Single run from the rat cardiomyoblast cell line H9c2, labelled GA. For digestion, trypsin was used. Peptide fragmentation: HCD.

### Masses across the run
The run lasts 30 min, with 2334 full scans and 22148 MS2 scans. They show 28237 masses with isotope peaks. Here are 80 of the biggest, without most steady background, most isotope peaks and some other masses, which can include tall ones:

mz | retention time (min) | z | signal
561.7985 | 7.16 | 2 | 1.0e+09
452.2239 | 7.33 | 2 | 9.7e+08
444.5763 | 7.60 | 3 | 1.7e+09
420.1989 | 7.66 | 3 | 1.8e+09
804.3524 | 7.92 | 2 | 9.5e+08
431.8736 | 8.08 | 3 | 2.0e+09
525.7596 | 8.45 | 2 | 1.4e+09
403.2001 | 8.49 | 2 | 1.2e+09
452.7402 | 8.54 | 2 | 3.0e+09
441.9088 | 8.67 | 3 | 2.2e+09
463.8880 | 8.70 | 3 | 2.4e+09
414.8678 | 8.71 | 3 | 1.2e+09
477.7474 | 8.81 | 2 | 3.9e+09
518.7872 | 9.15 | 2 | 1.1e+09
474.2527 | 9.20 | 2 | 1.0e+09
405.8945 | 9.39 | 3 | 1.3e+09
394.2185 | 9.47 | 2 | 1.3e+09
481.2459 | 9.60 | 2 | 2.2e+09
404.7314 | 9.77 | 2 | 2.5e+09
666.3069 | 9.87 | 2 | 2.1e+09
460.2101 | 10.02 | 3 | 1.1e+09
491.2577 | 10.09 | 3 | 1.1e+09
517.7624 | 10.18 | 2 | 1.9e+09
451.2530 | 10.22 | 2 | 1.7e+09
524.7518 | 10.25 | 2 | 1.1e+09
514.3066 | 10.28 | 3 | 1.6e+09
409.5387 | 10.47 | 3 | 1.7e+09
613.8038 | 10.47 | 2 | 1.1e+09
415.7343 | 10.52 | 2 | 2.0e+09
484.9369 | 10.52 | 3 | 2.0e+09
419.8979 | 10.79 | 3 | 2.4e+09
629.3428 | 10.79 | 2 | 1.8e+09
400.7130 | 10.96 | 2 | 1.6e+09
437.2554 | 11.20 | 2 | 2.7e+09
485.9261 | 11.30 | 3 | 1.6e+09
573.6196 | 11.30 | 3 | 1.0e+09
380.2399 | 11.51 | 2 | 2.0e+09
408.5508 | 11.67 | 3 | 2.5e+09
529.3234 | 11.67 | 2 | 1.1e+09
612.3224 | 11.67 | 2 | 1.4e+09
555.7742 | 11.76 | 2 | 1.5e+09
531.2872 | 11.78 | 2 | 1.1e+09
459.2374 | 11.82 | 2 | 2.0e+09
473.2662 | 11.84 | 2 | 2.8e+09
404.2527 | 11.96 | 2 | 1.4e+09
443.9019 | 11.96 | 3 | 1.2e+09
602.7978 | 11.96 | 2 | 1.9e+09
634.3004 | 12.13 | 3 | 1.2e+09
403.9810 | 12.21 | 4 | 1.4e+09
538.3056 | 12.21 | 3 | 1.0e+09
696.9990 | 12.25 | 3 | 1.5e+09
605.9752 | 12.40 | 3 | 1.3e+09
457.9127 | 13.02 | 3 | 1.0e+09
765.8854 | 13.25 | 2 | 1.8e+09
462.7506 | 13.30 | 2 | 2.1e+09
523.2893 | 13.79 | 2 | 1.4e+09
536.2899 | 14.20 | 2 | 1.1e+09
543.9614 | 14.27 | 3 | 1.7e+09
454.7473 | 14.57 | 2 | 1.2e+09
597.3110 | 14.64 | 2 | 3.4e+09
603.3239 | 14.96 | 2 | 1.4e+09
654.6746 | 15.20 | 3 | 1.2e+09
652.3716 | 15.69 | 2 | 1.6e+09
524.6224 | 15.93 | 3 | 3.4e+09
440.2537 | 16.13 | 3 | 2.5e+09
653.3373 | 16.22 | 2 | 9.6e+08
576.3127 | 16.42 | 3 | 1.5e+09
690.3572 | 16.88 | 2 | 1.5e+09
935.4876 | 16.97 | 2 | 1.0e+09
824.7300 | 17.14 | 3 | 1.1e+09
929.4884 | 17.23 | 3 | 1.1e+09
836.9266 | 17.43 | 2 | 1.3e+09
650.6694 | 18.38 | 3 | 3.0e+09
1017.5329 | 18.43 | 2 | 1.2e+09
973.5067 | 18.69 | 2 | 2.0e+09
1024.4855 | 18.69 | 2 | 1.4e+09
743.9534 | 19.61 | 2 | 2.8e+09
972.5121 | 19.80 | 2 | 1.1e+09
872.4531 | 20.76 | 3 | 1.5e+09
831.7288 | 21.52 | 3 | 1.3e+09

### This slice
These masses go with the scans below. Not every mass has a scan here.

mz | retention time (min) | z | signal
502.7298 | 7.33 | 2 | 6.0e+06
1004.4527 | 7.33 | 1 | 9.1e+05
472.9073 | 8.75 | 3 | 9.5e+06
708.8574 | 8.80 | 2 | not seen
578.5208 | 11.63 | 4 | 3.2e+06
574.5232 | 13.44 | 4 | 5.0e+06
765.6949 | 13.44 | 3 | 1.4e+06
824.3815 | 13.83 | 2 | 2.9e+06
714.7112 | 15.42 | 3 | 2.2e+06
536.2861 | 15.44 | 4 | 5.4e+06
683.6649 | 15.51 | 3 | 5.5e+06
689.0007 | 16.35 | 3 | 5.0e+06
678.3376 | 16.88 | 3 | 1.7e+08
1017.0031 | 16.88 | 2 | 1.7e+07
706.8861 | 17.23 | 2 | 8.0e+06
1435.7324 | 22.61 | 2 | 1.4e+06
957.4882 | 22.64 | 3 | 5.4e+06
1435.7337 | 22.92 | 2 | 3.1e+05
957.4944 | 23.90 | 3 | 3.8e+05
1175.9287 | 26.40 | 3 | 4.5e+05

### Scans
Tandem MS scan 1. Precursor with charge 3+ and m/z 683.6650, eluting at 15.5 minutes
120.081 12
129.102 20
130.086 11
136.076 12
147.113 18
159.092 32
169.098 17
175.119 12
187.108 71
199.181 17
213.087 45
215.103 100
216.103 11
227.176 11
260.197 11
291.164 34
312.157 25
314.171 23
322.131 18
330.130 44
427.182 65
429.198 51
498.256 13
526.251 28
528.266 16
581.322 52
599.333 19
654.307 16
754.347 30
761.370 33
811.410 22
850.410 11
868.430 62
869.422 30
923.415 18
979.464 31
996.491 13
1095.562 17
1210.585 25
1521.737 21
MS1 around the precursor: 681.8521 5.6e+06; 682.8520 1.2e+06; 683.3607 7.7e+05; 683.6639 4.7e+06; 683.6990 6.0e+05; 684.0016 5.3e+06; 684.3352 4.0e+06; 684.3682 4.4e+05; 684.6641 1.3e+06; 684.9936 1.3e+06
Hits:
#1 VDVDVPDVDVQGPDW[+15.9949]HLK (confidence 60%)
#2 VDVDVPDVDVQGPDWH[+15.9949]LK (confidence 10%)
The peaks do not settle the modification site.
Matched peaks for the leading candidate: 215.10 b2, 187.11 a2, 427.18 internal DVPD, 868.43 y7, 581.32 y4-H2O, 429.20 b4, 213.09 internal PD, 330.13 internal DVD, 761.37 y13 2+, 159.09 W immonium, 979.46 y8-NH3, 526.25 internal PDVDV, 312.16 internal DVP, 1210.59 y10, 314.17 b3, 811.41 y6, 1521.74 y13, 129.10 y1-H2O, 599.33 y4, 147.11 y1, 1095.56 y9, 528.27 b5, 654.31 internal PDVDVQ, 996.49 y8, 260.20 y2, 130.09 y1-NH3

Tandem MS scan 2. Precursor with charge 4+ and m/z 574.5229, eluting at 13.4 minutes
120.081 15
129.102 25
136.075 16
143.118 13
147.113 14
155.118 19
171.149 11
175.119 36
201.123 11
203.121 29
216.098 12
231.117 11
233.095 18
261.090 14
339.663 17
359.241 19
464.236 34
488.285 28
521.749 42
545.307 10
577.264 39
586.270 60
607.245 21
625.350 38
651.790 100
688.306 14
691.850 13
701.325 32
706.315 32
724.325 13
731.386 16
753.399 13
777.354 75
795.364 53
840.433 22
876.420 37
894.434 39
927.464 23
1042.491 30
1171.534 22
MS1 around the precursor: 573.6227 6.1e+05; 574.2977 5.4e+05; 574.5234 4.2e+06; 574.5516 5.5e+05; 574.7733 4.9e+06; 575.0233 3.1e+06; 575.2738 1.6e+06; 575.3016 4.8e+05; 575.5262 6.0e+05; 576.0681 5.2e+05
Hits:
#1 EGVDHSVAVVMEDSSQHEALR (confidence 99%)
Matched peaks: 651.79 y11 2+, 777.35 b8-H2O, 586.27 y10 2+, 795.36 b8, 521.75 y9 2+, 577.26 y10-H2O 2+, 894.43 b9, 876.42 b9-H2O, 175.12 y1, 464.24 y8 2+, 701.33 y12 2+, 706.32 b7-H2O, 1042.49 y9, 203.12 internal VM-CO, 488.29 y4, 927.46 y8, 840.43 y7, 1171.53 y10, 607.25 b6-H2O, 359.24 y3, 233.10 internal ME-CO, 261.09 internal ME, 753.40 y6, 724.33 b7, 216.10 internal SQ, 231.12 internal VM

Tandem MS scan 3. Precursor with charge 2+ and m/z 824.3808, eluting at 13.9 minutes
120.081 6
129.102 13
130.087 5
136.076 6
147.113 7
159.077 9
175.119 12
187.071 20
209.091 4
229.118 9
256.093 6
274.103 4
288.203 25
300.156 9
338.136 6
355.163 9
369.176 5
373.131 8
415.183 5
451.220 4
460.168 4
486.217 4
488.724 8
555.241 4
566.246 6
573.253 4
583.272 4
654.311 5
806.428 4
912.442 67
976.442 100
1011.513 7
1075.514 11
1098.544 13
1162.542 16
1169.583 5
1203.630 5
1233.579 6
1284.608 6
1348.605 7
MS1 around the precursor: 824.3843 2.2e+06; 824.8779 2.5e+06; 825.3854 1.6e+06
Hits:
#1 GEIDASVPEM[+15.9949]EADLR (confidence 99%)
Matched peaks: 976.44 y8, 912.44 y8-CH4SO, 288.20 y2, 187.07 b2, 1162.54 y10, 1098.54 y10-CH4SO, 175.12 y1, 1075.51 y9, 300.16 b3, 159.08 a2, 229.12 internal ID, 488.72 y8 2+, 1011.51 y9-CH4SO, 1348.61 y12, 1284.61 y12-CH4SO, 256.09 internal DAS-H2O, 1233.58 y11, 654.31 b7-H2O, 415.18 b4, 1169.58 y11-CH4SO, 274.10 internal DAS, 555.24 b6-H2O, 486.22 b5, 573.25 b6

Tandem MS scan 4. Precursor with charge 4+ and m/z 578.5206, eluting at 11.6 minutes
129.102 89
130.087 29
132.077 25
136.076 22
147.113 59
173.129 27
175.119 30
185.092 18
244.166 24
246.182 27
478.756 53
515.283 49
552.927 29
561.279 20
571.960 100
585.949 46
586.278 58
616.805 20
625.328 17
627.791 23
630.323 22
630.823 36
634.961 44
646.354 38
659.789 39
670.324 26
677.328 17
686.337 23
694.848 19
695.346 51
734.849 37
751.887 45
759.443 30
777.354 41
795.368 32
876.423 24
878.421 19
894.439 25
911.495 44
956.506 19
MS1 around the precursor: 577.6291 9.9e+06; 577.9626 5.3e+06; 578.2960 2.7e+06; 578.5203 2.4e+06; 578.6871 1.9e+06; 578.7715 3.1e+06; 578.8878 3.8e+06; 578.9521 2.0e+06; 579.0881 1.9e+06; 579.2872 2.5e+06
Relative to scan 2, this peptide measures about 15.99 Da heavier. The peaks in common include that scan's b8, b9, y1 and y10 2+. Shifted by that mass, divided by the ion's charge: scan 2's y11 2+ to 659.79.
Hits:
#1 EGVDHSVAVVM[+15.9949]EDSSQHEALR (confidence 90%)
Matched peaks: 586.28 y10 2+, 777.35 b8-H2O, 659.79 y11 2+, 795.37 b8, 175.12 y1, 894.44 b9, 876.42 b9-H2O, 627.79 y11-CH4SO 2+, 878.42 y16-H2O 2+

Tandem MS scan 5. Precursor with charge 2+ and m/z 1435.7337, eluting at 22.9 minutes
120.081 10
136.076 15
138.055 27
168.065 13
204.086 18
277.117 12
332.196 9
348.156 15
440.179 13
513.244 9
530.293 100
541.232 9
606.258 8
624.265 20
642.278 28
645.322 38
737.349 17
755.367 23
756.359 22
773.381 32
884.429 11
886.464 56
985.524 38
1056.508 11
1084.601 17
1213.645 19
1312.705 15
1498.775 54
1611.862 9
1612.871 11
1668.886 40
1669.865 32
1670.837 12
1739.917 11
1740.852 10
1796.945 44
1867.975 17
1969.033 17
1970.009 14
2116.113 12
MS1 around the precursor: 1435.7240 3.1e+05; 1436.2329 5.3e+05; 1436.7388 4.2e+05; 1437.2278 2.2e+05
Hits:
#1 TTYFEIFTAGAGIGEVEVVIQDPTGQK (confidence 99%)
Matched peaks: 530.29 y5, 886.46 y8, 1498.78 y14, 1796.95 y18, 1668.89 y16, 985.52 y9, 645.32 y6, 773.38 y7, 642.28 b5, 755.37 b6, 756.36 y7-NH3, 624.27 b5-H2O, 1213.65 y11, 1867.98 y19, 1969.03 y20, 737.35 b6-H2O, 1084.60 y10, 348.16 b3-H2O, 136.08 Y immonium, 1312.71 y12, 440.18 internal YFE, 277.12 internal FE, 2116.11 y21, 884.43 b7-H2O, 1739.92 y17, 1612.87 y15 M+1, 1056.51 b9-H2O, 120.08 F immonium, 1611.86 y15, 332.20 y3, 541.23 internal TYFE

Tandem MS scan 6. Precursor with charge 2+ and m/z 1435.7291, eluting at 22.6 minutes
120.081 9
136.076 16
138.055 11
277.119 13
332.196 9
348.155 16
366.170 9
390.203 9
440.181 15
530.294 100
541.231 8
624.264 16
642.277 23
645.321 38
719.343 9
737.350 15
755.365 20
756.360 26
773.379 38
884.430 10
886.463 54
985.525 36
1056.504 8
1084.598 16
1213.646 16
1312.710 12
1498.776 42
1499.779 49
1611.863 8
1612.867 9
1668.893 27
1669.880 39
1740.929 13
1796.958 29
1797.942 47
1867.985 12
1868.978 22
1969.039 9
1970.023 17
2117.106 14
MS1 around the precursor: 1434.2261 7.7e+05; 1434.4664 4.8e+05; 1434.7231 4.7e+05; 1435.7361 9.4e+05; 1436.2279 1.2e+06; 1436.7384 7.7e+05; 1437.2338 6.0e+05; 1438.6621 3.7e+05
Same precursor as scan 5 and at about the same time. The peaks in common include that scan's y11, y12, y14, y15, y16, y18, y19 and y20.
Hits:
#1 TTYFEIFTAGAGIGEVEVVIQDPTGQK (confidence 99%)
Matched peaks: 530.29 y5, 886.46 y8, 1499.78 y14 M+1, 1498.78 y14, 773.38 y7, 645.32 y6, 985.53 y9, 1796.96 y18, 1668.89 y16, 756.36 y7-NH3, 642.28 b5, 1868.98 y19 M+1, 755.37 b6, 624.26 b5-H2O, 348.16 b3-H2O, 1084.60 y10, 1213.65 y11, 136.08 Y immonium, 440.18 internal YFE, 737.35 b6-H2O, 277.12 internal FE, 1867.99 y19, 1312.71 y12, 884.43 b7-H2O, 1612.87 y15 M+1, 390.20 internal FEI, 332.20 y3, 1969.04 y20, 120.08 F immonium, 366.17 b3, 1056.50 b9-H2O, 1611.86 y15, 541.23 internal TYFE

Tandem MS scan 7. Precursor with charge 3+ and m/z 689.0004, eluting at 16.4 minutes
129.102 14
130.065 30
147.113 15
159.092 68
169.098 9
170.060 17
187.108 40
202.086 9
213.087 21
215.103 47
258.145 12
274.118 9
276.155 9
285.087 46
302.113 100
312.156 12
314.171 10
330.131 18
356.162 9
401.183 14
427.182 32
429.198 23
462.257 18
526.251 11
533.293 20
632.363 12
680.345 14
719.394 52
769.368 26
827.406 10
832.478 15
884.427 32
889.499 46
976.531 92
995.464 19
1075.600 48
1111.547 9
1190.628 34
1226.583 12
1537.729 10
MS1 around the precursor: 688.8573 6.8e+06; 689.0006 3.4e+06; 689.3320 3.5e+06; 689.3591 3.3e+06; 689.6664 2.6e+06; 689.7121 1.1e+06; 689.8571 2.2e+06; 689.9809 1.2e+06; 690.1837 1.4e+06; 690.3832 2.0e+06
Hits:
#1 VDVDVPDVDVQGPDW[+31.9898]HLK (confidence 80%)
Matched peaks: 159.09 W immonium, 215.10 b2, 187.11 a2, 427.18 internal DVPD, 884.43 y7, 769.37 y13 2+, 429.20 b4, 995.46 y8-NH3, 330.13 internal DVD, 147.11 y1, 129.10 y1-H2O, 1226.58 y10, 312.16 internal DVP, 526.25 internal PDVDV, 827.41 y6, 1537.73 y13, 314.17 b3, 1111.55 y9

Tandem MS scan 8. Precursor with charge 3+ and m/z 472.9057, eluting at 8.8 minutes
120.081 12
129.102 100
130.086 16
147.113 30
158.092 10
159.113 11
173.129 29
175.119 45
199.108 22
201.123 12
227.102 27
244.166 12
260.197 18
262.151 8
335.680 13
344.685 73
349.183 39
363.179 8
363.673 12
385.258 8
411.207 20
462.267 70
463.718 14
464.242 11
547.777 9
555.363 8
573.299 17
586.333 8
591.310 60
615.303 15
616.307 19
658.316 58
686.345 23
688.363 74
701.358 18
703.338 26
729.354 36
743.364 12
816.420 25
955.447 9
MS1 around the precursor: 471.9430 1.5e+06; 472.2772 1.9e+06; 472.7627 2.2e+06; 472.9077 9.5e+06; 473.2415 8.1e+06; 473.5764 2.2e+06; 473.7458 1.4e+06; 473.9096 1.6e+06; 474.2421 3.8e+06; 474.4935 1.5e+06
Hits:
#1 KVGNSGDAPELSSR (confidence 99%)
Matched peaks: 688.36 y6, 344.69 y6 2+, 462.27 y4, 591.31 y5, 658.32 b7, 175.12 y1, 349.18 y3, 729.35 b8, 173.13 internal LS-CO, 227.10 internal PE, 199.11 internal PE-CO, 701.36 a8, 573.30 y5-H2O, 335.68 y6-H2O 2+, 201.12 internal LS, 158.09 y1-NH3, 955.45 b10, 262.15 y2

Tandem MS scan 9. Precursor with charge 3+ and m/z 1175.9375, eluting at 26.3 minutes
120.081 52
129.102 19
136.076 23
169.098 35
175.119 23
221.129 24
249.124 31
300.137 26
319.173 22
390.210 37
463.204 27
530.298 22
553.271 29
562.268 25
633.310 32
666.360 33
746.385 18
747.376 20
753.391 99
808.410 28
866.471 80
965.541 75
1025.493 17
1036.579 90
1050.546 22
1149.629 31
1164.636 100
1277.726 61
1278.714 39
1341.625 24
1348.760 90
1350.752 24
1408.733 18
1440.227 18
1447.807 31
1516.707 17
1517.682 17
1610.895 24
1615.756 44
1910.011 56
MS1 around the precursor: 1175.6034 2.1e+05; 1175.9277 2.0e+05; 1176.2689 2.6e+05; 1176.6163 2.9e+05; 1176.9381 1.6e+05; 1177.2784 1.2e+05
Hits:
#1 EKM[+15.9949]TQIMFETFNVPAMYVAIQAVLSLYASGR selected as M+1 (confidence 90%)
Matched peaks: 1164.64 y11, 753.39 y7, 1348.76 y13, 1036.58 y10, 866.47 y8, 965.54 y9, 1277.73 y12, 1910.01 y18, 120.08 F immonium, 1615.76 b13, 390.21 y4, 169.10 internal PA, 666.36 y6, 633.31 internal PAMYVA, 249.12 internal TF, 553.27 y5, 463.20 internal PAMY, 300.14 internal PAM, 562.27 internal PAMYV, 1610.90 y15, 221.13 internal TF-CO, 175.12 y1, 136.08 Y immonium, 319.17 y3, 747.38 b6, 1025.49 b8

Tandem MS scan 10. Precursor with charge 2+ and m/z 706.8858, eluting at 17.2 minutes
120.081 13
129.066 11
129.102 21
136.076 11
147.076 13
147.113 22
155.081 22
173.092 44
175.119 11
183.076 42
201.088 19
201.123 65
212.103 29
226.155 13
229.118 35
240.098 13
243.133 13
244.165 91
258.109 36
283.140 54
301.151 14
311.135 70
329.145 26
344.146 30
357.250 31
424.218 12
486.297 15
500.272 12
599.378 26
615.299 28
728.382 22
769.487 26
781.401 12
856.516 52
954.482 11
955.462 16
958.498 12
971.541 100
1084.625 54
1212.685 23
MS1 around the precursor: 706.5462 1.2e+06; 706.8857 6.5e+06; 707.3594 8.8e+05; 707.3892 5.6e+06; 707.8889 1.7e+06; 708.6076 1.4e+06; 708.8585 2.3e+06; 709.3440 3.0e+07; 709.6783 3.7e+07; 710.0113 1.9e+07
Hits:
#1 EAGALDSGILELPK (confidence 99%)
Matched peaks: 971.54 y9, 244.17 y2, 311.14 b4-H2O, 201.12 internal LD-CO, 1084.63 y10, 856.52 y8, 173.09 a2, 183.08 b2-H2O, 258.11 b3, 229.12 internal LD, 357.25 y3, 329.15 b4, 769.49 y7, 599.38 y5, 1212.69 y12, 147.11 y1, 129.10 y1-H2O, 201.09 b2, 486.30 y4, 301.15 a4, 226.16 y2-H2O, 243.13 internal LE, 240.10 b3-H2O, 424.22 b5-H2O, 129.07 internal AG

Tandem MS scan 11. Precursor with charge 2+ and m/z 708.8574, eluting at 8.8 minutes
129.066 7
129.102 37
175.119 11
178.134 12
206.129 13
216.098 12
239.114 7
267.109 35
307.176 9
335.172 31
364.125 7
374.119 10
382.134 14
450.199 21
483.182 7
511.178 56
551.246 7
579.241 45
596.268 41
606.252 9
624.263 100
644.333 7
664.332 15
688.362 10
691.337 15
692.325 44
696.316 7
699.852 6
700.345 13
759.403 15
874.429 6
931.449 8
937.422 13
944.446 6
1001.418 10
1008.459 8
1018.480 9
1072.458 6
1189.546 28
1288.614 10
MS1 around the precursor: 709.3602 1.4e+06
Hits:
#1 KVGNSGDAPELSSR (confidence 99%)
Matched peaks: 1189.55 y12, 759.40 y7, 700.35 parent-NH3 2+, 175.12 y1, 688.36 y6, 1288.61 y13, 1018.48 y10, 931.45 y9, 699.85 parent-H2O 2+, 874.43 y8

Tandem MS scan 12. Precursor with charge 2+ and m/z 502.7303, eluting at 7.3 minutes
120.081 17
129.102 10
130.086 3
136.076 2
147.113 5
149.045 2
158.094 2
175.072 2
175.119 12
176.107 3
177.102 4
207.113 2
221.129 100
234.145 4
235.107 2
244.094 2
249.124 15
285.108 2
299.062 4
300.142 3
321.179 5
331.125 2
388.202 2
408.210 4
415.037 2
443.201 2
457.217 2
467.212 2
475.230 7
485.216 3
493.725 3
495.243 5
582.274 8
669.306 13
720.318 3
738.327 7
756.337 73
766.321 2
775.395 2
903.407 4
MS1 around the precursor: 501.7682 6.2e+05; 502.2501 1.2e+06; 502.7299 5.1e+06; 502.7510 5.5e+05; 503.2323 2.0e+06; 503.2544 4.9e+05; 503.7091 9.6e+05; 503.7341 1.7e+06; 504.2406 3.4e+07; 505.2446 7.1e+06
Hits:
#1 TFSSSSSSSK (confidence 99%)
Matched peaks: 221.13 a2, 756.34 y8, 120.08 F immonium, 249.12 b2, 669.31 y7, 129.10 y1-H2O, 582.27 y6, 738.33 y8-H2O, 321.18 y3, 147.11 y1, 495.24 y5, 903.41 y9, 408.21 y4, 234.15 y2, 130.09 y1-NH3, 493.73 parent-H2O 2+, 235.11 internal FS, 207.11 internal FS-CO, 443.20 y9-H2O 2+, 175.07 internal SS

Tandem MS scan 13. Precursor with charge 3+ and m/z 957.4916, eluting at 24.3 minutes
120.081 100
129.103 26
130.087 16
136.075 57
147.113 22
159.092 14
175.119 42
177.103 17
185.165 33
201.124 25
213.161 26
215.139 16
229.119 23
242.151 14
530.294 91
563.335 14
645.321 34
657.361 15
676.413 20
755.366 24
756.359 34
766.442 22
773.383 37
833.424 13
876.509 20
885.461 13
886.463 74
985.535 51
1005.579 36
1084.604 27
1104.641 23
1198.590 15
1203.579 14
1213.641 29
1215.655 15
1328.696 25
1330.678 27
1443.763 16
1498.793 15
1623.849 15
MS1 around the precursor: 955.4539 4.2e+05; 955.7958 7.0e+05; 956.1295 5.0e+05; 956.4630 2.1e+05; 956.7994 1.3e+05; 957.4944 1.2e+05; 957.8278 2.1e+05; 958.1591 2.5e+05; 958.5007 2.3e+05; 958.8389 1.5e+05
The same neutral mass as scan 5, in a different charge state. Recurring here: that scan's y5, y6, y7, y8, y9, y10, y11 and y14.
Hits:
#1 TTYFEIFTAGAGIGEVEVVIQDPTGQK (confidence 90%)
Matched peaks: 120.08 F immonium, 530.29 y5, 886.46 y8, 136.08 Y immonium, 985.54 y9, 773.38 y7, 756.36 y7-NH3, 645.32 y6, 185.17 internal VI-CO, 1213.64 y11, 1084.60 y10, 213.16 internal VI, 129.10 y1-H2O, 201.12 internal EV-CO, 755.37 b6, 229.12 internal EV, 147.11 y1, 130.09 y1-NH3, 1498.79 y14, 242.15 internal IQ

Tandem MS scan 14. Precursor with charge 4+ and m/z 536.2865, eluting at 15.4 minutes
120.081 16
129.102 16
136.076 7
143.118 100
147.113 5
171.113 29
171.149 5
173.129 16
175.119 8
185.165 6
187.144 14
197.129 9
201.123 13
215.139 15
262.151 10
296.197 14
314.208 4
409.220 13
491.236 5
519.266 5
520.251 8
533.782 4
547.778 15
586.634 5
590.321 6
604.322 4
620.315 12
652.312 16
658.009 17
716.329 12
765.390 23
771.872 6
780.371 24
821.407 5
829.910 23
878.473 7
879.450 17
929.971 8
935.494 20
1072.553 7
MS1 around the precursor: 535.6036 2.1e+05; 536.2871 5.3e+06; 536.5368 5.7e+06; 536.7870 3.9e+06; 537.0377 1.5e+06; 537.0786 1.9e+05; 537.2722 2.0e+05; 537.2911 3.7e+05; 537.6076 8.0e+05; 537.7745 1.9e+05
Hits:
#1 AVLTVVKDEDHGILDQFSR (confidence 99%)
Matched peaks: 143.12 a2, 171.11 b2, 780.37 y13 2+, 765.39 y6, 829.91 y14 2+, 935.49 y8, 879.45 y15 2+, 658.01 y17 3+, 173.13 internal TV-CO, 652.31 y5, 120.08 F immonium, 215.14 internal LT, 187.14 internal LT-CO, 296.20 internal VLT-H2O, 409.22 y3, 201.12 internal TV, 716.33 y12 2+, 620.32 y16 3+, 262.15 y2, 197.13 internal LT-H2O, 520.25 y4-NH3, 175.12 y1, 929.97 y16 2+, 878.47 y7, 1072.55 y9, 519.27 y4-H2O, 586.63 y15 3+, 604.32 b11 2+, 314.21 internal VLT

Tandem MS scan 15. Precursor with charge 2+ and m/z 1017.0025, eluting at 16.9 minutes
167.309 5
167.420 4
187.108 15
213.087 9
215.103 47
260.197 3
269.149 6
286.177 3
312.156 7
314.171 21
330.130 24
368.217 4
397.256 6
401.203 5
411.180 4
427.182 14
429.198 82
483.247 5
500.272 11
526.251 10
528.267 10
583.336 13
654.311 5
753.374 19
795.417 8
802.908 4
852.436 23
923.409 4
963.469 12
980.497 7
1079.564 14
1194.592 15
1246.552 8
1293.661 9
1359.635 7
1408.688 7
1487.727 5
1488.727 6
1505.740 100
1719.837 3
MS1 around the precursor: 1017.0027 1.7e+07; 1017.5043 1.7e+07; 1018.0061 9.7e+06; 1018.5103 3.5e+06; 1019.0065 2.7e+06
Hits:
#1 VDVDVPDVDVQGPDWHLK (confidence 99%)
Matched peaks: 1505.74 y13, 429.20 b4, 215.10 b2, 330.13 internal DVD, 852.44 y7, 314.17 b3, 753.37 y13 2+, 187.11 a2, 1194.59 y10, 427.18 internal DVPD, 1079.56 y9, 583.34 y4, 963.47 y8-NH3, 500.27 a5, 528.27 b5, 526.25 internal PDVDV, 1293.66 y11, 213.09 internal PD, 795.42 y6, 980.50 y8, 312.16 internal DVP, 1408.69 y12, 397.26 y3, 1488.73 y13-NH3, 401.20 a4, 654.31 internal PDVDVQ, 1487.73 y13-H2O, 802.91 y14 2+, 286.18 a3, 260.20 y2, 1719.84 y15

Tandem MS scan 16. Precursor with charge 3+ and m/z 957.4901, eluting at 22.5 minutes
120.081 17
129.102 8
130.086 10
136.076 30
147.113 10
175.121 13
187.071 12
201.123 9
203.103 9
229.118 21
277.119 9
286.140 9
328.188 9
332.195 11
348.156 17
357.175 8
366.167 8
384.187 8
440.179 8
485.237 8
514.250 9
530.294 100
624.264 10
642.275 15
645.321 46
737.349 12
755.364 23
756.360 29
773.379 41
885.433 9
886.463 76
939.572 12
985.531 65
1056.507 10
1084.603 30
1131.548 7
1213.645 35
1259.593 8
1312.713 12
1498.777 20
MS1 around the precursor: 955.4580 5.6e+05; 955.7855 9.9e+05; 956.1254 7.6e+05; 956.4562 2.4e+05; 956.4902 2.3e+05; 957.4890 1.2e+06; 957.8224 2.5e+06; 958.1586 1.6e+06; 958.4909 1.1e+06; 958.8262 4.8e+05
The same neutral mass as scan 5, in a different charge state and at about the same time. The peaks in common include that scan's y6, y7, y8, y9, y10, y11, y12 and y14.
Hits:
#1 TTYFEIFTAGAGIGEVEVVIQDPTGQK (confidence 99%)
Matched peaks: 530.29 y5, 886.46 y8, 985.53 y9, 645.32 y6, 773.38 y7, 1213.65 y11, 136.08 Y immonium, 1084.60 y10, 756.36 y7-NH3, 755.36 b6, 229.12 internal EV, 1498.78 y14, 348.16 b3-H2O, 120.08 F immonium, 642.28 b5, 737.35 b6-H2O, 1312.71 y12, 187.07 internal GE, 332.20 y3, 624.26 b5-H2O, 147.11 y1, 1056.51 b9-H2O, 130.09 y1-NH3, 328.19 internal VEV, 201.12 internal EV-CO, 277.12 internal FE, 203.10 b2, 286.14 internal GEV, 366.17 b3, 440.18 internal YFE, 357.18 internal IQD, 1259.59 b12, 129.10 y1-H2O, 384.19 internal PTGQ, 1131.55 b10

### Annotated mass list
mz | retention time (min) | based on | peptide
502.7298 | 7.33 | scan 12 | TFSSSSSSSK
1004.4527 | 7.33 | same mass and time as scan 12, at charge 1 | TFSSSSSSSK
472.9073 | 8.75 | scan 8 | KVGNSGDAPELSSR
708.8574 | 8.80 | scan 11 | KVGNSGDAPELSSR
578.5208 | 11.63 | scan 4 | EGVDHSVAVVM[+15.9949]EDSSQHEALR
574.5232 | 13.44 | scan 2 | EGVDHSVAVVMEDSSQHEALR
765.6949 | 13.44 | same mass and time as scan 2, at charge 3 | EGVDHSVAVVMEDSSQHEALR
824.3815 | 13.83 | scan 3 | GEIDASVPEM[+15.9949]EADLR
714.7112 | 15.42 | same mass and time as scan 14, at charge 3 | AVLTVVKDEDHGILDQFSR
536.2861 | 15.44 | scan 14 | AVLTVVKDEDHGILDQFSR
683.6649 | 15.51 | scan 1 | VDVDVPDVDVQGPDW[+15.9949]HLK (uncertain)
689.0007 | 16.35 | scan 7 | VDVDVPDVDVQGPDW[+31.9898]HLK (uncertain)
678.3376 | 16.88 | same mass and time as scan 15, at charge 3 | VDVDVPDVDVQGPDWHLK
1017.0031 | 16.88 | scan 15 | VDVDVPDVDVQGPDWHLK
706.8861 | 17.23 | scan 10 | EAGALDSGILELPK
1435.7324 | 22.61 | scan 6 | TTYFEIFTAGAGIGEVEVVIQDPTGQK
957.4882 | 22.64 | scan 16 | TTYFEIFTAGAGIGEVEVVIQDPTGQK
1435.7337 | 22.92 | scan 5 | TTYFEIFTAGAGIGEVEVVIQDPTGQK
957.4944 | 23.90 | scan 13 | TTYFEIFTAGAGIGEVEVVIQDPTGQK
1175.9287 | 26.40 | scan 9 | EKM[+15.9949]TQIMFETFNVPAMYVAIQAVLSLYASGR selected as M+1